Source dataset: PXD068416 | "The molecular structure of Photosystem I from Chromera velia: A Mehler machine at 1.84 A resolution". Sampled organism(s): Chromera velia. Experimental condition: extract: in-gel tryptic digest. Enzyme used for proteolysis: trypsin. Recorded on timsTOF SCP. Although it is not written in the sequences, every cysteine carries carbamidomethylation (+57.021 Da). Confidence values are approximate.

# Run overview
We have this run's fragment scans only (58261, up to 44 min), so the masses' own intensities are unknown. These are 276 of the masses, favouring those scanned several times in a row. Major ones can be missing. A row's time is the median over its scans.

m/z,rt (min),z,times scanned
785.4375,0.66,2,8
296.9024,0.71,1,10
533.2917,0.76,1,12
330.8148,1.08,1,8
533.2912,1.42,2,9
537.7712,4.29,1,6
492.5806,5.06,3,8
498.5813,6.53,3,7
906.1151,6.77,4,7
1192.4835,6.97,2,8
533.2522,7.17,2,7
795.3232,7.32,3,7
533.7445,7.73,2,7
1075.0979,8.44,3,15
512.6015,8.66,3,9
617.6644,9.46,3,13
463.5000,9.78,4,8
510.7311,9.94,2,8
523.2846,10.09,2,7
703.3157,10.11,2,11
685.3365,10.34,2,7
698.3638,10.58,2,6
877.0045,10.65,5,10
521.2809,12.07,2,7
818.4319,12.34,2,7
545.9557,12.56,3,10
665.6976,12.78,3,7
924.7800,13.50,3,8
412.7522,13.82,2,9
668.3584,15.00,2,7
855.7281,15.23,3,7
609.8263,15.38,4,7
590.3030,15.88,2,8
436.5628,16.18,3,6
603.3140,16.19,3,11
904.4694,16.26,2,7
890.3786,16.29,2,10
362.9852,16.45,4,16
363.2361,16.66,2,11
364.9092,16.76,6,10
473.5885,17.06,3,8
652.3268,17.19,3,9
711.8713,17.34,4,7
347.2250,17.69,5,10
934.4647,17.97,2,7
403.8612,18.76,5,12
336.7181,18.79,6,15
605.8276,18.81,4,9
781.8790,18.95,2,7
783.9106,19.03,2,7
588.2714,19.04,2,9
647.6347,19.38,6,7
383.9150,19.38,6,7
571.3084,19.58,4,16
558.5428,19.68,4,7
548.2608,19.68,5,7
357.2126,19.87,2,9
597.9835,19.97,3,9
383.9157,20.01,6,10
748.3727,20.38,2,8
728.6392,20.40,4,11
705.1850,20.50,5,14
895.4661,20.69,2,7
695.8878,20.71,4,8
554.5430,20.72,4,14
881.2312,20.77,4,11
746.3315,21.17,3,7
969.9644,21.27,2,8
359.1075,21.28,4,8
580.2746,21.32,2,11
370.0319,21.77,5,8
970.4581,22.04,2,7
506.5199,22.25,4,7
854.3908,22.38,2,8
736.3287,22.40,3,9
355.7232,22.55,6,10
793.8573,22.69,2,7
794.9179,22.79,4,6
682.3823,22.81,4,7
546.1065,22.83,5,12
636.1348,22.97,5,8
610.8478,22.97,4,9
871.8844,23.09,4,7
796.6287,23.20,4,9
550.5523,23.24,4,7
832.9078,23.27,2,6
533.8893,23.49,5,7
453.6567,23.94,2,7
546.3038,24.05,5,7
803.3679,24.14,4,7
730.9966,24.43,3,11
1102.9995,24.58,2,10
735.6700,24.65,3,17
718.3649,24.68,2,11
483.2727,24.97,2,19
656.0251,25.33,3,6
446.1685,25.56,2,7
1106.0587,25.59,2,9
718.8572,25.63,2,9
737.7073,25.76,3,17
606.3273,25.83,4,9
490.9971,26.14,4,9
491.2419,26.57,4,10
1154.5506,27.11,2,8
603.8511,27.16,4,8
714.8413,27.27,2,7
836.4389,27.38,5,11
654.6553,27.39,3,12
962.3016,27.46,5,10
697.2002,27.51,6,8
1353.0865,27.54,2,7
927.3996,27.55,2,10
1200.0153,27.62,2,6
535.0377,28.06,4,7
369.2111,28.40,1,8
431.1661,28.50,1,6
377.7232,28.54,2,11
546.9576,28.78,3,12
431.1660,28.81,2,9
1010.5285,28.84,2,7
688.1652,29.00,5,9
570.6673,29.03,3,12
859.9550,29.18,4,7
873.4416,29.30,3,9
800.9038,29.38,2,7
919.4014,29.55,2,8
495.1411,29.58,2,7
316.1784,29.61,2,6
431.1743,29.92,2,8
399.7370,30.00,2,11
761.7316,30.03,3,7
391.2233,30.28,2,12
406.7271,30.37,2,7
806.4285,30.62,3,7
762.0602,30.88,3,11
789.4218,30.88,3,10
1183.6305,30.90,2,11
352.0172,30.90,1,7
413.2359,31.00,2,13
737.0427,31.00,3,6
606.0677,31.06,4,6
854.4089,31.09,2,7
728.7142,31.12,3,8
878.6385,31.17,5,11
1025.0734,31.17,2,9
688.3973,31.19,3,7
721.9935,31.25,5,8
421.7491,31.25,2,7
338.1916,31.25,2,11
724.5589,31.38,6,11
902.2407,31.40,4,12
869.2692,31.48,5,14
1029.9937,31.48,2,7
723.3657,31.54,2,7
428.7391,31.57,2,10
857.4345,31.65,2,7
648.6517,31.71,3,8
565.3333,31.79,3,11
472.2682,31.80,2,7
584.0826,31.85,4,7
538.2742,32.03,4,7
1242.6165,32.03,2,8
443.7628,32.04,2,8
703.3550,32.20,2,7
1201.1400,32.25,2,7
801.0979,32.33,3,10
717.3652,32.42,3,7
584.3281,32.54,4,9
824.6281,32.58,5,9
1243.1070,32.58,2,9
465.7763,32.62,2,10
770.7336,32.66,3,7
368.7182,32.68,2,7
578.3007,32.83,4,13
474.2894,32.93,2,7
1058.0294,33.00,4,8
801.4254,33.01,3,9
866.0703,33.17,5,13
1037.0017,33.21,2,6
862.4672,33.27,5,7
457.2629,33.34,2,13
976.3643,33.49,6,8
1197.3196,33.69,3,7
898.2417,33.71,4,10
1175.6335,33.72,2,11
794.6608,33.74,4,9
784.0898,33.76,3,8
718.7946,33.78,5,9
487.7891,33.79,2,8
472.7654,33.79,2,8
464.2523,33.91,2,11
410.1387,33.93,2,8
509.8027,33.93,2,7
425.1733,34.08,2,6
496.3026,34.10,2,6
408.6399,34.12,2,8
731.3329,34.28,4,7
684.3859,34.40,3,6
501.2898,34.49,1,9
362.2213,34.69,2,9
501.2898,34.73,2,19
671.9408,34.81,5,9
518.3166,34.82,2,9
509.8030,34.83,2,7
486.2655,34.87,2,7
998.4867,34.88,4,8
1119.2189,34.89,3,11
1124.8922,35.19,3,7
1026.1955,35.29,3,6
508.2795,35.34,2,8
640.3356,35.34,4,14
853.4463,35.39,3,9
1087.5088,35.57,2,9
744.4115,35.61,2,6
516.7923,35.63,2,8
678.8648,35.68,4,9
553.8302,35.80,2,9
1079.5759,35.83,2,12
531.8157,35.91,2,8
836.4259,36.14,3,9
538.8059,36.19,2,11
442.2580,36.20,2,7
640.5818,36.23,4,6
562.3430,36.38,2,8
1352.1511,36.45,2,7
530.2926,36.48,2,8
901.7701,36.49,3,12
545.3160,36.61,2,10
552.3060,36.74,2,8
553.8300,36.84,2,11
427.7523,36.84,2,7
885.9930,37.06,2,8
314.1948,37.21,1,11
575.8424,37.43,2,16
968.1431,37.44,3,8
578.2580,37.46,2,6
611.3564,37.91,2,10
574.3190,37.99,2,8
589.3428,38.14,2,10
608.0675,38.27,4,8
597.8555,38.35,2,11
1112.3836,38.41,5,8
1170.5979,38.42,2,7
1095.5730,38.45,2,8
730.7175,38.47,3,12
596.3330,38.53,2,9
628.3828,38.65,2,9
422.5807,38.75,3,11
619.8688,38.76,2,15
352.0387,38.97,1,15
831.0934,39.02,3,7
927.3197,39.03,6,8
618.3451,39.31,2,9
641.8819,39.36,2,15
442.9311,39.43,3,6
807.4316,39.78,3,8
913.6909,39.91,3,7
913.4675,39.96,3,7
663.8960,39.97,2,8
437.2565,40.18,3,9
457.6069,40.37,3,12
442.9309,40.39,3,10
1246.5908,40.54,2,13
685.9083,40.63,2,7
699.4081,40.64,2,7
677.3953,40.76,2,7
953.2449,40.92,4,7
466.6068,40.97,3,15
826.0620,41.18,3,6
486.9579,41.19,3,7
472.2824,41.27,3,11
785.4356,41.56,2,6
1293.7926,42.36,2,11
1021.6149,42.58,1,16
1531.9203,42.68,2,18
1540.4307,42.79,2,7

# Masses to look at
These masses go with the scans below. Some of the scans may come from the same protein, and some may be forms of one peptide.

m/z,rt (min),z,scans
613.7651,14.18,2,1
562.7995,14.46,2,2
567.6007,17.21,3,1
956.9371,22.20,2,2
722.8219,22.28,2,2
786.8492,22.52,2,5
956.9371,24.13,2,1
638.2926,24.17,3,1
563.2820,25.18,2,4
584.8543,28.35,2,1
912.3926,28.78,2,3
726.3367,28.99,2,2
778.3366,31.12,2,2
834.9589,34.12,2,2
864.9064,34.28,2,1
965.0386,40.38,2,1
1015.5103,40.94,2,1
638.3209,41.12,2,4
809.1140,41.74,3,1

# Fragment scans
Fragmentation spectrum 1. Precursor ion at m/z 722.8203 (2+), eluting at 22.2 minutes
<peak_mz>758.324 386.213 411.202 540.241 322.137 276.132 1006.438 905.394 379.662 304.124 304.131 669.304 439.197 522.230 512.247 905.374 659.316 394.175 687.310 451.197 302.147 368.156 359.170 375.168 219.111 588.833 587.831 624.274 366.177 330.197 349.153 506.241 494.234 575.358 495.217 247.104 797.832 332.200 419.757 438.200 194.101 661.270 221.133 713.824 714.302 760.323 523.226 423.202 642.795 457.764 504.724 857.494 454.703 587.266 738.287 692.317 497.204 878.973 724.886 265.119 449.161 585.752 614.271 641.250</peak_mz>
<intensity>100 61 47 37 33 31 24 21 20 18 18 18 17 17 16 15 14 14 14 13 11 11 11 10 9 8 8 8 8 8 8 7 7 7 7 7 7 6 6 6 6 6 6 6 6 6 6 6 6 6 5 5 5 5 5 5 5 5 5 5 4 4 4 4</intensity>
ID: AFGYTFPCDGPGR (confident)
Peak labels: y7 758.324, y4 386.213, a4 411.202, b5 540.241, y6-H2O++ 322.137, b3 276.132, y9 1006.438, y8 905.394, y7++ 379.662, b6-H2O 669.304, b4 439.197, b5-H2O 522.230, a5 512.247, a6 659.316, b6 687.310, internal FGY 368.156, b2 219.111, y9-NH3++ 495.217, y6 661.270, precursor-H2O++ 713.824, precursor-NH3++ 714.302, internal YT 265.119

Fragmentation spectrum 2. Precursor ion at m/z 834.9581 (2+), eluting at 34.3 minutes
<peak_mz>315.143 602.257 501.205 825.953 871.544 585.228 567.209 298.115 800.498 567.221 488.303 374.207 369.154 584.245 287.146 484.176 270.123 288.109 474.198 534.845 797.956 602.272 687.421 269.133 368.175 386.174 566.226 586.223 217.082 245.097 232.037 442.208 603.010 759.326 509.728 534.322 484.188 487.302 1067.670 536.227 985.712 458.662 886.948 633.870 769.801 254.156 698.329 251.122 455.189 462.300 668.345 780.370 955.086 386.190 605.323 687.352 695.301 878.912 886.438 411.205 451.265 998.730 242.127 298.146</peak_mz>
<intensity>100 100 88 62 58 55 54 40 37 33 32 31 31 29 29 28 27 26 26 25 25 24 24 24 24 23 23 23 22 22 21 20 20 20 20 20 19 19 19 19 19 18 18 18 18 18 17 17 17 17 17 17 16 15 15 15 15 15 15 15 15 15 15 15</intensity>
ID: QWADTPVALSILQAR (confident)
Peak labels: b2 315.143, b5 602.257, b4 501.205, precursor-H2O++ 825.953, y8 871.544, b5-NH3 585.228, b2-NH3 298.115, y7 800.498, b3-NH3 369.154, b5-H2O 584.245, a2 287.146, internal WADT 474.198, y6 687.421, b3-H2O 368.175, internal DT 217.082, y10++ 534.322, b4-NH3 484.188, y4 487.302, y10 1067.670, b7-H2O 780.370, b3 386.190

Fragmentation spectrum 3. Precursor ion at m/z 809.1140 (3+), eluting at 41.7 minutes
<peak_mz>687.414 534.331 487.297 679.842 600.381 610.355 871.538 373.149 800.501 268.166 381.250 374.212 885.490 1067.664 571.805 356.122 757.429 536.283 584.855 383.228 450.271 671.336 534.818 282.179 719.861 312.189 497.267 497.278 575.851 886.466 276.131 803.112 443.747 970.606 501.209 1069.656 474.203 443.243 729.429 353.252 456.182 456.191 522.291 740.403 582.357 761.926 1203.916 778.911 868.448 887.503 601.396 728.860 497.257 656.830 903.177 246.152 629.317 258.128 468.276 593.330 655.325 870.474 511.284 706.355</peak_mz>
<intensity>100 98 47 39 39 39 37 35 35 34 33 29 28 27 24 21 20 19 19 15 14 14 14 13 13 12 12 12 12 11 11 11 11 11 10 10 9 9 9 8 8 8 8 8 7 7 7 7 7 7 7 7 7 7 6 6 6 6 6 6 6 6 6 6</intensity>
Relative to scan 2, this peptide measures about 756.42 Da heavier. Recurring here: scan 2's y4, y6, y7, y8, y10 and y10++.
ID: TPIANLFQWADTPVALSILQAR (confident)
Peak labels: y6 687.414, y10++ 534.331, y4 487.297, y5 600.381, b6 610.355, y8 871.538, internal WAD 373.149, y7 800.501, internal PVA 268.166, internal PVAL 381.250, y3 374.212, b8 885.490, y10 1067.664, b7 757.429, y11++ 584.855, b4 383.228, internal PIA 282.179, b3 312.189, b5 497.267, y11-H2O++ 575.851, internal FQ 276.131, precursor-H2O+++ 803.112, y9 970.606, internal QWAD 501.209, a7 729.429, b7-NH3 740.403, a6 582.357, y14-H2O++ 761.926, b8-NH3 868.448, y2 246.152, b6-NH3 593.330

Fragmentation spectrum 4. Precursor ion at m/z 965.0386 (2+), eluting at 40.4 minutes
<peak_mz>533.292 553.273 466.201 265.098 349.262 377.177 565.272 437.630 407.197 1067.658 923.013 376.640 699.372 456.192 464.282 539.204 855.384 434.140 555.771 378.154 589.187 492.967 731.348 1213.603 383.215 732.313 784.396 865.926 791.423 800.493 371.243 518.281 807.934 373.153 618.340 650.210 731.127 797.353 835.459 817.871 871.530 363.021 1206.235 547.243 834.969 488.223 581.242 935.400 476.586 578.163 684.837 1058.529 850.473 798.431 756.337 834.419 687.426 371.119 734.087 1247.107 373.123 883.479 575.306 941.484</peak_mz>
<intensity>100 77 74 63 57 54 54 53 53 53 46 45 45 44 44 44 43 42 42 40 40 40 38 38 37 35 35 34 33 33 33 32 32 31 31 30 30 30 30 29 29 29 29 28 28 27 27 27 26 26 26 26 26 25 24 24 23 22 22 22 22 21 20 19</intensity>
Compared with scan 2, this peptide measures about 260.16 Da heavier. Recurring here: scan 2's y6, y7, y8 and y10. Moved by the same mass: that scan's b2 to 575.306 (b4 here).
ID: LFQWADTPVALSILQAR (tentative)
Peak labels: y10 1067.658, y7 800.493, y8 871.530, y15++ 834.969, b9 1058.529, y6 687.426, b4 575.306

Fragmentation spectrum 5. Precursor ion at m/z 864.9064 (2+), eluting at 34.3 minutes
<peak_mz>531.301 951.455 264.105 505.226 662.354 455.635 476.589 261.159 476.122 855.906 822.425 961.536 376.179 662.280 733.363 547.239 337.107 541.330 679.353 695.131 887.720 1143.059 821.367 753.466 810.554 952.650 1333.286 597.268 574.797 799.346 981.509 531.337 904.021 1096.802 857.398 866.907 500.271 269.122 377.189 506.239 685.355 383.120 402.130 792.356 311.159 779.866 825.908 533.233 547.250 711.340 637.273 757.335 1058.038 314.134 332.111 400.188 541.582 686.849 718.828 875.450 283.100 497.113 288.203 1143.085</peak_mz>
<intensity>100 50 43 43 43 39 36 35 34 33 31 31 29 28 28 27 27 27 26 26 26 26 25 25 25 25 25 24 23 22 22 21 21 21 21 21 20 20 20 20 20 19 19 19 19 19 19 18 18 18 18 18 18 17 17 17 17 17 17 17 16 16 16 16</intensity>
ID: LFDESSVCLM(+15.99)GWLR (fairly confident)
Peak labels: y4 531.301, y7 951.455, b4 505.226, b2 261.159, precursor-H2O++ 855.906, b3 376.179, y13-H2O++ 799.346, y2 288.203

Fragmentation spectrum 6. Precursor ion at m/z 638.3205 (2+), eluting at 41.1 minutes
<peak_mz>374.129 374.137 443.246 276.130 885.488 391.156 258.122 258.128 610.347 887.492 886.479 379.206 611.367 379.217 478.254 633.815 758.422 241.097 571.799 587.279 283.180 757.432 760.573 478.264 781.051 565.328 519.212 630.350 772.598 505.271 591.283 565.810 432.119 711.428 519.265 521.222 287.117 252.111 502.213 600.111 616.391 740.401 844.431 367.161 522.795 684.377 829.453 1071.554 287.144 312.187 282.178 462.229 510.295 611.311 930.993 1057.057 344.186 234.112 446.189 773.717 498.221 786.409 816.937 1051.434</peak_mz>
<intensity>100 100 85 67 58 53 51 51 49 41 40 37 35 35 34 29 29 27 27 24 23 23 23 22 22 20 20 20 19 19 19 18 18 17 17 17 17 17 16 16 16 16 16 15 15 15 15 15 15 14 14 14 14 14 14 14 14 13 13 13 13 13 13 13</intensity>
ID: TPIANLFQWAD (leaning)
Peak labels: y3 391.156, b6 610.347, y4 519.212, b9 1071.554, b3 312.187

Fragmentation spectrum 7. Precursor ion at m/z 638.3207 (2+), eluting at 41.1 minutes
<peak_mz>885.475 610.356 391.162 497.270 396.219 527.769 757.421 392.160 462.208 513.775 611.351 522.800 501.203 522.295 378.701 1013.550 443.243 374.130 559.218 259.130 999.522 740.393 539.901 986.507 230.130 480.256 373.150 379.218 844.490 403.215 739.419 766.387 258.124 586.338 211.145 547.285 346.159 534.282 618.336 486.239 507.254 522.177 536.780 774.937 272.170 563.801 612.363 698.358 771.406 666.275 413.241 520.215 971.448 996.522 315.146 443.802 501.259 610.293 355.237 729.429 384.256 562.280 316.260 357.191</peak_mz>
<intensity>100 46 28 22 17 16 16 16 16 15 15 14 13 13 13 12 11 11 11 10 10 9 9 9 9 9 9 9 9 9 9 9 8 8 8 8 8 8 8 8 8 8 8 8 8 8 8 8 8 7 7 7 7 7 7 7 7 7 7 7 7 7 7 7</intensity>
Against scan 3, the neutral mass is about 1149.69 Da lighter. Shared peaks include that scan's b5, b6, b7 and b8.
ID: TPIANLFQWAD (tentative)
Peak labels: b8 885.475, b6 610.356, y3 391.162, b5 497.270, b7 757.421, y4-H2O 501.203, b7-NH3 740.393, y3-H2O 373.150, b7-H2O 739.419, y5 666.275, a7 729.429

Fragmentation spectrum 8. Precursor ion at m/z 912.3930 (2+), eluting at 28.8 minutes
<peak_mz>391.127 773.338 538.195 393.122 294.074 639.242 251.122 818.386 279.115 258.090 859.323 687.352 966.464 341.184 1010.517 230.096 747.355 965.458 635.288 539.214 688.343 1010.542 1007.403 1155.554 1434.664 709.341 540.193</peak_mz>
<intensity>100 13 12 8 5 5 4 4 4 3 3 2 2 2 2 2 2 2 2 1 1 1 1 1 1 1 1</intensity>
ID: FMPDKQAFGYTFPCD (confident)
Peak labels: y3 391.127, y13++ 773.338, y4 538.195, y2 294.074, y5 639.242, a2 251.122, b7 818.386, b2 279.115, internal PC 258.090, y7 859.323, internal PC-CO 230.096, b6 747.355, b8 965.458, b11-NH3++ 635.288

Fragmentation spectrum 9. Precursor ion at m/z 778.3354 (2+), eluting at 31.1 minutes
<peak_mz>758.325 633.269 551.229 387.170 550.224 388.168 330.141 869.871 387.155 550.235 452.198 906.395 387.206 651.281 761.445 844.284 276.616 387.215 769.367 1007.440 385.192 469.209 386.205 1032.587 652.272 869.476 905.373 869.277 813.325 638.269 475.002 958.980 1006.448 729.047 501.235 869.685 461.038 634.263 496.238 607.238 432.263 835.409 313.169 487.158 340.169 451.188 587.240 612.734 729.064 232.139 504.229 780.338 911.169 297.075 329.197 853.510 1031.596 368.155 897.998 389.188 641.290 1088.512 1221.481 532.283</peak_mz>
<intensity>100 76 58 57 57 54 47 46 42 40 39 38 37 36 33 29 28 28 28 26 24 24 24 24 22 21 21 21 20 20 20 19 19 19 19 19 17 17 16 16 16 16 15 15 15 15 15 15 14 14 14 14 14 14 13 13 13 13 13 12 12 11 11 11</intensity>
Compared with scan 1, this peptide measures about 111.03 Da heavier. Recurring here: scan 1's y7 and y9. Moved by the same mass: that scan's b2 to 330.141 (b3 here), b3 to 387.170 (b4 here), b4 to 550.224 (b5 here), b5 to 651.281 (b6 here).
ID: (-17.03)-QAFGYTFPCDGPGR (confident)
Peak labels: y7 758.325, b6-H2O 633.269, b4 387.170, b5 550.224, b3 330.141, b6 651.281, internal FGYT 469.209, y9 1006.448, y5 501.235, b6-NH3 634.263, y2 232.139, b7-H2O 780.338, y3 329.197

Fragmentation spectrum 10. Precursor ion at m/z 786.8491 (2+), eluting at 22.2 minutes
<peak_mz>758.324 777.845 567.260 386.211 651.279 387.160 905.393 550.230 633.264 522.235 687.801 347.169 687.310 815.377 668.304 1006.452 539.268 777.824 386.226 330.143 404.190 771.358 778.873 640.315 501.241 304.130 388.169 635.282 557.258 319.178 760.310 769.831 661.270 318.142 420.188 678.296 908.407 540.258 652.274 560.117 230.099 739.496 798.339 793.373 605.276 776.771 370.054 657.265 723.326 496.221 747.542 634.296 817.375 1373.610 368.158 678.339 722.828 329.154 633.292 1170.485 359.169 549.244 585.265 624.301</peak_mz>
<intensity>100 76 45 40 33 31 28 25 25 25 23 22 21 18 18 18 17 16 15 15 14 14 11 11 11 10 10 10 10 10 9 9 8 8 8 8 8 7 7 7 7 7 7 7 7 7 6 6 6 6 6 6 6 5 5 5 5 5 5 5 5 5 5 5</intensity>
Relative to scan 9, the neutral mass is about 17.03 Da heavier. Recurring here: scan 9's y5, y7 and y9. Shifted by that mass: that scan's b3 to 347.169, b4 to 404.190, b5 to 567.260, b6 to 668.304.
ID: QAFGYTFPCDGPGR (confident)
Peak labels: y7 758.324, precursor-H2O++ 777.845, b5 567.260, y4 386.211, b6-NH3 651.279, b4-NH3 387.160, y8 905.393, b5-NH3 550.230, b3 347.169, y12++ 687.310, b7 815.377, b6 668.304, y9 1006.452, b3-NH3 330.143, b4 404.190, y5 501.241, a3 319.178, y6 661.270, y12-H2O++ 678.296, b7-NH3 798.339, y13++ iso1 723.326, y12 1373.610, internal FGY 368.158, y13++ 722.828, b5-H2O 549.244, y10++ 585.265

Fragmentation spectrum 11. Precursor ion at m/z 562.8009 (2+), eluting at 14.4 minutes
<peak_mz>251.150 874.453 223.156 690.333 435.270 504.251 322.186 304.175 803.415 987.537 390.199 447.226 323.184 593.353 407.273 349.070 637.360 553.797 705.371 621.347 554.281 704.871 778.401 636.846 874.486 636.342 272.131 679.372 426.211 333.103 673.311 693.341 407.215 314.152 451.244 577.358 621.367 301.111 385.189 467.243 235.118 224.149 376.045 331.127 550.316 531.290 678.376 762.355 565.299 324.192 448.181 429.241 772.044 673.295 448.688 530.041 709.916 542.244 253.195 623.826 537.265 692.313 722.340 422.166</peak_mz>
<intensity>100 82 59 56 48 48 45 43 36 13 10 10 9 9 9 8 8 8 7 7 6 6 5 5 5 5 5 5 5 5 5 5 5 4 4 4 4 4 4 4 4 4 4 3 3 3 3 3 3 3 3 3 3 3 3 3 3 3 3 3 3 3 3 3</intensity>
ID: HLALWGGTNR (fairly confident)
Peak labels: b2 251.150, y8 874.453, a2 223.156, y6 690.333, b4 435.270, y5 504.251, b3 322.186, b3-H2O 304.175, y7 803.415, y9 987.537, y4 447.226, a5 593.353, a4 407.273, precursor-H2O++ 553.797, b5 621.347, y2-NH3 272.131, y6-NH3 673.311, b6 678.376

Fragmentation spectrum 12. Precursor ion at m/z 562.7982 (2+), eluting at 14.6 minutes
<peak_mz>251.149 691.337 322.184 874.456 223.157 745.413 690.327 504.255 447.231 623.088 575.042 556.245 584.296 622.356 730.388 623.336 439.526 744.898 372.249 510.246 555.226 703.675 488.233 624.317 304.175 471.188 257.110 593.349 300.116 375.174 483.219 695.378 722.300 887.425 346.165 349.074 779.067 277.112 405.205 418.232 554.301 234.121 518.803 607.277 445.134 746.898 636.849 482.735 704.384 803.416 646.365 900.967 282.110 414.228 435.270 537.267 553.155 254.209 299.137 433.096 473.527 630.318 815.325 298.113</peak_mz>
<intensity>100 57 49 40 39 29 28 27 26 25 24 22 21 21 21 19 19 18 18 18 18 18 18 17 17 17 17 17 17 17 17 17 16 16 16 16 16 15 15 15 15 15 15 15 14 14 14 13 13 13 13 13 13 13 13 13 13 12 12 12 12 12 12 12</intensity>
Same precursor as scan 11 and at about the same time. The peaks in common include that scan's b2, b3, b4, y4, y5, y6, y7 and y8.
ID: HLALWGGTNR (leaning)
Peak labels: b2 251.149, b3 322.184, y8 874.456, a2 223.157, y6 690.327, y5 504.255, y4 447.231, b3-H2O 304.175, y7 803.416, b4 435.270

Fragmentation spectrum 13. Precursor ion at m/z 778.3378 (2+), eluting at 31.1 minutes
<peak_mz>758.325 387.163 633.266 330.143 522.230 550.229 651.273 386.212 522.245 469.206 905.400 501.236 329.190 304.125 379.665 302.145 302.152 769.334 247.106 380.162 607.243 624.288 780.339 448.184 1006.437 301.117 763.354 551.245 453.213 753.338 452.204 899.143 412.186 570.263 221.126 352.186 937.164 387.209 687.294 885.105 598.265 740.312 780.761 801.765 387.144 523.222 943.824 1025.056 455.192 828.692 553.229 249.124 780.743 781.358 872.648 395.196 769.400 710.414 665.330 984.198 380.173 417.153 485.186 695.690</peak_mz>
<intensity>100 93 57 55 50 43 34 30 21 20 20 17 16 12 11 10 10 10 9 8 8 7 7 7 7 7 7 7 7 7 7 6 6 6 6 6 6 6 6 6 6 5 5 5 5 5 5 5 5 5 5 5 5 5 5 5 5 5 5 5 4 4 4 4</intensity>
The same precursor as scan 9 and at about the same time. The peaks in common include that scan's b3, b4, b5, b6, y3, y5, y7 and y9.
ID: (-17.03)-QAFGYTFPCDGPGR (confident)
Peak labels: y7 758.325, b4 387.163, b6-H2O 633.266, b3 330.143, a5 522.230, b5 550.229, b6 651.273, y4 386.212, internal FGYT 469.206, y8 905.400, y5 501.236, y3 329.190, y7++ 379.665, a3 302.152, precursor-H2O++ 769.334, b7-H2O 780.339, y9 1006.437, internal YTF 412.186, internal TF-CO 221.126, y12++ 687.294, y7-H2O 740.312, internal TF 249.124

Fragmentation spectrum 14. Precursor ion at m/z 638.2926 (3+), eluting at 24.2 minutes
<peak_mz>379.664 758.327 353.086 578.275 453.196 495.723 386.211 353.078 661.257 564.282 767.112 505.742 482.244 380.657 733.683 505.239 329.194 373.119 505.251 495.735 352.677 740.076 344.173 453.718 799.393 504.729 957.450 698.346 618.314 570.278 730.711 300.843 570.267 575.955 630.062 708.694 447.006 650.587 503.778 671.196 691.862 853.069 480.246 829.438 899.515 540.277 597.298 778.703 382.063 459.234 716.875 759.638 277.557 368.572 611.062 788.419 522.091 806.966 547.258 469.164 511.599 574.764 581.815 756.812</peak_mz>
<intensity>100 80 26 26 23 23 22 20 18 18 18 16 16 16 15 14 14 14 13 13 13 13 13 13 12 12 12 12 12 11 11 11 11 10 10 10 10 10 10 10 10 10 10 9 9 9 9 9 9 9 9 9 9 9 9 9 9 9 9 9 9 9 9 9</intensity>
Compared with scan 1, this peptide measures about 468.23 Da heavier. Shared peaks include that scan's y4, y7 and y7++.
ID: PDKQAFGYTFPCDGPGR (fairly confident)
Peak labels: y7++ 379.664, y7 758.327, b10++ 578.275, y8++ 453.196, y4 386.211, y3 329.194, internal PCD 373.119, b9-H2O++ 495.735, b6++ 344.173, b5 540.277

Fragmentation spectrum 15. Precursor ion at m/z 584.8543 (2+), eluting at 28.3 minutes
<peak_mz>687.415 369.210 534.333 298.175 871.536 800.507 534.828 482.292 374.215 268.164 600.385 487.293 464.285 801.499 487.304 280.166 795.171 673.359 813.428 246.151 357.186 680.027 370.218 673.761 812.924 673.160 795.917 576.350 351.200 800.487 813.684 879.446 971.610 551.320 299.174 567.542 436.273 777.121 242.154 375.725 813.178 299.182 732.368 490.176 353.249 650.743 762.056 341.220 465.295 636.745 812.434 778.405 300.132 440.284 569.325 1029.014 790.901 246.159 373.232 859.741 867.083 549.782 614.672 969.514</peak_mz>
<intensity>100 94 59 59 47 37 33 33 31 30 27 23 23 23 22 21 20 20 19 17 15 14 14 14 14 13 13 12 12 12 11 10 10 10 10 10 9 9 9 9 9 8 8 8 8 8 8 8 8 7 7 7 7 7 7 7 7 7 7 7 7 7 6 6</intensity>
Compared with scan 2, the neutral mass is about 500.21 Da lighter. The peaks in common include scan 2's y4, y6, y7, y8 and y10++.
ID: TPVALSILQAR (confident)
Peak labels: y6 687.415, b4 369.210, y10++ 534.333, b3 298.175, y8 871.536, y7 800.507, b5 482.292, y3 374.215, internal PVA 268.164, y5 600.385, y4 487.293, b5-H2O 464.285, b3-H2O 280.166, y3-NH3 357.186, precursor-NH3++ 576.350, b4-H2O 351.200, b6-H2O 551.320, y8++ 436.273, a4 341.220, b6 569.325, y2 246.159

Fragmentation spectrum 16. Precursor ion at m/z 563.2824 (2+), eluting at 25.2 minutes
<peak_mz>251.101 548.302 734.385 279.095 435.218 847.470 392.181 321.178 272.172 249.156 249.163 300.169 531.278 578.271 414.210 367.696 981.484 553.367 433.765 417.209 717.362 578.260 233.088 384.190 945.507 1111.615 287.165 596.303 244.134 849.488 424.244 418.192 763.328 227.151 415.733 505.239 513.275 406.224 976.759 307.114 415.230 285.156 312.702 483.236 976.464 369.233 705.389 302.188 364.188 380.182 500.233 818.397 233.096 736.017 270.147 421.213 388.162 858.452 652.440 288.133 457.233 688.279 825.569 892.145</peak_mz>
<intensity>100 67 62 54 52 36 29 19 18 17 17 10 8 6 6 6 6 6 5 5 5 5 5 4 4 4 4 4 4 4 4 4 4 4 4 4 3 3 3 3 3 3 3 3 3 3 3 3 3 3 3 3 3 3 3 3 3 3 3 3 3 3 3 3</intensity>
ID: DYLWLNSSK (fairly confident)
Peak labels: a2 251.101, y5 548.302, y6 734.385, b2 279.095, y4 435.218, y7 847.470, b3 392.181, y3 321.178, internal LW 300.169, y5-NH3 531.278, y6++ 367.696, y4-H2O 417.209, y6-NH3 717.362, b4 578.260, y7++ 424.244, y4-NH3 418.192, y7-H2O++ iso1 415.733, y7-H2O++ 415.230, a3 364.188

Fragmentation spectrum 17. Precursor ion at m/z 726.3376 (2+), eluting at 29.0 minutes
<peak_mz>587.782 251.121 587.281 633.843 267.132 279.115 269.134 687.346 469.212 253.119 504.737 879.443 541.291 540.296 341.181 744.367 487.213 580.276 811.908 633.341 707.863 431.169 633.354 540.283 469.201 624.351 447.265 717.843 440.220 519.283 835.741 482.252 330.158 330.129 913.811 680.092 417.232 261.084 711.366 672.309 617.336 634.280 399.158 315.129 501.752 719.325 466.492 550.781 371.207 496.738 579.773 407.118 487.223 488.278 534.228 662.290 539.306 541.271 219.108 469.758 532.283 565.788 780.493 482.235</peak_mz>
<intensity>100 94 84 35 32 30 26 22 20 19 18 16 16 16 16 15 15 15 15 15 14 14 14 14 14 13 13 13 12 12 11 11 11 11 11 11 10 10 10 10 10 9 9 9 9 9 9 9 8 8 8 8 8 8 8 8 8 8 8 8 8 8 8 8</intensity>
ID: FMPDKQAFGYTF (tentative)
Peak labels: y10++ iso1 587.782, a2 251.121, y10++ 587.281, y2 267.132, b2 279.115, internal PDKQAF 687.346, y4-H2O 469.212, internal PDK 341.181, y5 634.280, y4 487.223

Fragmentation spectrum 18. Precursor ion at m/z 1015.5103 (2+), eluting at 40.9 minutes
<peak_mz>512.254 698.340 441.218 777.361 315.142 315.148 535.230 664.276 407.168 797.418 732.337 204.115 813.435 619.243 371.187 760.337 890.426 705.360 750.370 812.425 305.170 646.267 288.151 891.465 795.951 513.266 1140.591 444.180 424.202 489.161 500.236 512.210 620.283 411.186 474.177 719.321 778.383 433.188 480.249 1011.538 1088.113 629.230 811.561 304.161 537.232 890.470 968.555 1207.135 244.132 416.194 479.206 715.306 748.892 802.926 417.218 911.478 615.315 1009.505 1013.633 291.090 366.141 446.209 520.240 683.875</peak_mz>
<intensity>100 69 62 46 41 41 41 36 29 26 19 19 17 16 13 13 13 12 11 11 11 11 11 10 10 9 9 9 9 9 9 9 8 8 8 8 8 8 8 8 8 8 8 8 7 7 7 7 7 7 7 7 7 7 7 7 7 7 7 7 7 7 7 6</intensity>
ID: GYWQELIETLVWAHER (confident)
Peak labels: y4 512.254, y5 698.340, y3 441.218, b6 777.361, b4 535.230, b5 664.276, b3 407.168, y6 797.418, b6-NH3 760.337, b7 890.426, y13++ 812.425, b5-H2O 646.267, y9 1140.591, y3-NH3 424.202, y8 1011.538, y2 304.161, y11++ 683.875

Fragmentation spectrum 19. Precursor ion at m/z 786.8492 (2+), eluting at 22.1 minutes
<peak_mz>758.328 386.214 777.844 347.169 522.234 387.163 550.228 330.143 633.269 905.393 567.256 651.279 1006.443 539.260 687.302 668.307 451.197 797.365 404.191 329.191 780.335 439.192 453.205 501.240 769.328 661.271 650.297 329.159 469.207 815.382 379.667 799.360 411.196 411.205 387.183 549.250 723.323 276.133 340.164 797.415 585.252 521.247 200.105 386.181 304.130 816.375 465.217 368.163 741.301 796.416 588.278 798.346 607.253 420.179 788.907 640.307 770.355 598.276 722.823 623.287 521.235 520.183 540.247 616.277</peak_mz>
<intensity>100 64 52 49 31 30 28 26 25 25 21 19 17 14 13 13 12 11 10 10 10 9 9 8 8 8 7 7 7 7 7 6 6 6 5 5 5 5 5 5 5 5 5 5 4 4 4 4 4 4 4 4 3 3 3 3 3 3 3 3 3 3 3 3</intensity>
The same precursor as scan 10 and at about the same time. Recurring here: that scan's y5, y6, y7, y8, y9, y10++, y12++ and y13++.
ID: QAFGYTFPCDGPGR (confident)
Peak labels: y7 758.328, y4 386.214, precursor-H2O++ 777.844, b3 347.169, b4-NH3 387.163, b5-NH3 550.228, b3-NH3 330.143, y8 905.393, b5 567.256, b6-NH3 651.279, y9 1006.443, a5 539.260, y12++ 687.302, b6 668.307, b7-H2O 797.365, b4 404.191, y3 329.191, y8++ 453.205, y5 501.240, y6 661.271, b6-H2O 650.297, b3-H2O 329.159, internal FGYT 469.207, b7 815.382, y7++ 379.667, b5-H2O 549.250, y13++ iso1 723.323, internal AFG 276.133, y10++ 585.252, b2 200.105, b4-H2O 386.181, internal FGY 368.163, y7-NH3 741.301, b7-NH3 798.346, a6 640.307, y13++ 722.823, internal FPCD 520.183

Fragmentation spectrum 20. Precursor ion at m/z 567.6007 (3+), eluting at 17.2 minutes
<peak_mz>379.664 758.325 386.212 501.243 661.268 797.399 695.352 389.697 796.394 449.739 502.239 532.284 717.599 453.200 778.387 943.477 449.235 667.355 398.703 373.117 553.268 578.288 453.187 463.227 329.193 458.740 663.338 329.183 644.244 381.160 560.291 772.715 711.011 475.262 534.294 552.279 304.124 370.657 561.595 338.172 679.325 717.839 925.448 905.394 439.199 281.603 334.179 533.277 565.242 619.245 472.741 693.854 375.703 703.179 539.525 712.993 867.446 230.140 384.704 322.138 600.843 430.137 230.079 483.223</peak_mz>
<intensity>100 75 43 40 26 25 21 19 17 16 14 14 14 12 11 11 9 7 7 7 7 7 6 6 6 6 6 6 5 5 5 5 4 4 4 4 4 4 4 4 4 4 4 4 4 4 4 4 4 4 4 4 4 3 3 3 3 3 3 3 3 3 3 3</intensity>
Compared with scan 19, this peptide measures about 128.10 Da heavier. The peaks in common include scan 19's y3, y4, y5, y6, y7, y7++, y8 and y8++. Shifted by that mass: scan 19's b3 to 475.262 (b4 here), b4 to 532.284 (b5 here), b5 to 695.352 (b6 here), b6 to 796.394 (b7 here), b7 to 943.477 (b8 here).
ID: KQAFGYTFPCDGPGR (confident)
Peak labels: y7++ 379.664, y7 758.325, y4 386.212, y5 501.243, y6 661.268, b6 695.352, b7-H2O++ 389.697, b7 796.394, b5 532.284, y8++ 453.200, b7-H2O 778.387, b8 943.477, a6 667.355, b7++ 398.703, internal PCD 373.117, b8-H2O++ 463.227, y3 329.193, y6-NH3 644.244, b4 475.262, y7-H2O++ 370.657, precursor-H2O+++ 561.595, b8-H2O 925.448, y8 905.394, internal AFGY 439.199, y6-H2O++ 322.138, internal PCDG 430.137, y5-H2O 483.223

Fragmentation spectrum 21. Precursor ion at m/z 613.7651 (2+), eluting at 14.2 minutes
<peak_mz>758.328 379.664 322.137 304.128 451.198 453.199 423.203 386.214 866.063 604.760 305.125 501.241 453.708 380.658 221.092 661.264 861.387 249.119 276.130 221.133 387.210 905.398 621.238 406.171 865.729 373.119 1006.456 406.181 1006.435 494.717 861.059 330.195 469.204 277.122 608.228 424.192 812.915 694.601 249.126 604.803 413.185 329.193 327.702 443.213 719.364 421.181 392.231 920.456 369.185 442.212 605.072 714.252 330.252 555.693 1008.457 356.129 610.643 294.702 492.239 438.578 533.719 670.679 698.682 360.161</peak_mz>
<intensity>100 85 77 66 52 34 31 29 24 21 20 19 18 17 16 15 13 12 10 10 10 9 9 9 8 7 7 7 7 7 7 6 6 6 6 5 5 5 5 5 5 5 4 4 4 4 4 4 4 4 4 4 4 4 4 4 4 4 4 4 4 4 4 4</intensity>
Against scan 1, the neutral mass is about 218.11 Da lighter. Recurring here: that scan's y4, y6, y7, y7++, y8 and y9. Moved by the same mass: that scan's b4 to 221.092 (b2 here), b5 to 322.137 (b3 here), b6 to 469.204 (b4 here).
ID: GYTFPCDGPGR (confident)
Peak labels: y7 758.328, y7++ 379.664, b3 322.137, b3-H2O 304.128, b4-H2O 451.198, y8++ 453.199, y4 386.214, precursor-H2O++ 604.760, y5 501.241, b2 221.092, y6 661.264, y8 905.398, internal PCD 373.119, y9 1006.435, y9-H2O++ 494.717, b4 469.204, y3 329.193, y4-NH3 369.185

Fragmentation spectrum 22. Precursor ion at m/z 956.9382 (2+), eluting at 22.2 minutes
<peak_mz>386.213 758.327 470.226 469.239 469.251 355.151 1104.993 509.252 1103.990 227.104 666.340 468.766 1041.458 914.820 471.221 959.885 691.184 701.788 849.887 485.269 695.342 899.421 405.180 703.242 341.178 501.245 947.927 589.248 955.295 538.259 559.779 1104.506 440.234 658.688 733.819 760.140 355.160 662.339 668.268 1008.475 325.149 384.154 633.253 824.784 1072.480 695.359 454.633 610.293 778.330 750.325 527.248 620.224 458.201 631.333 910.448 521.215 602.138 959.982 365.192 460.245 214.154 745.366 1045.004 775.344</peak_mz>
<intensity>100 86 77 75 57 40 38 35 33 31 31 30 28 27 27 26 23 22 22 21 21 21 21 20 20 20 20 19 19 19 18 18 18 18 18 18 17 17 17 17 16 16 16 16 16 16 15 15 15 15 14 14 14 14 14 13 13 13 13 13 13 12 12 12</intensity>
Relative to scan 20, the neutral mass is about 212.08 Da heavier. Shared peaks include that scan's y4, y5 and y7. Shifted by that mass: scan 20's b7 to 1008.475 (b9 here).
ID: PDKQAFGYTFPCDGPGR (tentative)
Peak labels: y4 386.213, y7 758.327, b4 469.239, y16-H2O++ 899.421, b3 341.178, y5 501.245, precursor-H2O++ 947.927, b9 1008.475, y14-NH3++ 778.330

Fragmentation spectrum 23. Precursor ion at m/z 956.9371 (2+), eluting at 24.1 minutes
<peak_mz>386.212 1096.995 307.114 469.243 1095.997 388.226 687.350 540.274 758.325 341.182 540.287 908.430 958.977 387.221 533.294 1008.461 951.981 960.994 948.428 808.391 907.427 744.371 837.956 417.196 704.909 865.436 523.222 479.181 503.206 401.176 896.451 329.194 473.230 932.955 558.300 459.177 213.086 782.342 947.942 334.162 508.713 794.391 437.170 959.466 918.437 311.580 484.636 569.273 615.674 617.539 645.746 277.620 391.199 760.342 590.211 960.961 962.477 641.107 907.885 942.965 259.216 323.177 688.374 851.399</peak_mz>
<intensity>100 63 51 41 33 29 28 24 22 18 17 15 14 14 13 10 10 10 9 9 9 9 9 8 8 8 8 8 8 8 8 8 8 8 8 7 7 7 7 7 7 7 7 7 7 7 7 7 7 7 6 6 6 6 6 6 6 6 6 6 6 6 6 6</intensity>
The same neutral mass as scan 14, in a different charge state and at about the same time. Shared peaks include that scan's b5, y3, y4 and y7.
ID: PDKQAFGYTFPCDGPGR (confident)
Peak labels: y4 386.212, b4 469.243, b6 687.350, b5 540.274, y7 758.325, b3 341.182, b9 1008.461, precursor-NH3++ 948.428, b8 907.427, b7 744.371, y3 329.194, b2 213.086, precursor-H2O++ 947.942, b10-H2O++ 569.273, b3-H2O 323.177

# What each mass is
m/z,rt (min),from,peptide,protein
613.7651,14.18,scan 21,GYTFPCDGPGR,psaB
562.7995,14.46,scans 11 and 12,HLALWGGTNR,psaB
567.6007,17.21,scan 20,KQAFGYTFPCDGPGR,psaB
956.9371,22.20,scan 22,PDKQAFGYTFPCDGPGR (uncertain),"psaB, if the peptide is right"
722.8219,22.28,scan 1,AFGYTFPCDGPGR,psaB
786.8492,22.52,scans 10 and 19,QAFGYTFPCDGPGR,psaB
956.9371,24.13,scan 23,PDKQAFGYTFPCDGPGR,psaB
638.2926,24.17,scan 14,PDKQAFGYTFPCDGPGR,psaB
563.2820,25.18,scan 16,DYLWLNSSK,psaB
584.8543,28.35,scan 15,TPVALSILQAR,psaB
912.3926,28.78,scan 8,FMPDKQAFGYTFPCD,psaB
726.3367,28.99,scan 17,FMPDKQAFGYTF (only a guess),"psaB, if the peptide is right"
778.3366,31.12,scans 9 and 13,(-17.03)-QAFGYTFPCDGPGR,psaB
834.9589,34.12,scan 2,QWADTPVALSILQAR,psaB
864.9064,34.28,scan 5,LFDESSVCLM(+15.99)GWLR,psaB
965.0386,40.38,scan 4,LFQWADTPVALSILQAR (uncertain),"psaB, if the peptide is right"
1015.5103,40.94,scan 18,GYWQELIETLVWAHER,psaB
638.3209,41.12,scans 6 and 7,TPIANLFQWAD (uncertain),"psaB, if the peptide is right"
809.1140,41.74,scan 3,TPIANLFQWADTPVALSILQAR,psaB

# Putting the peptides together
- Scans 1, 2, 3, 5, 8, 9, 10, 11, 13, 14, 15, 16, 18, 19, 20, 21 and 23: 13 peptides of photosystem I (psaB, D9IXI4, Chromera velia). These scans cover residues 954-972, 1006-1038 and 1077-1114 of its 1139 residues. Scans 4, 6, 7, 12, 17 and 22 may belong here too.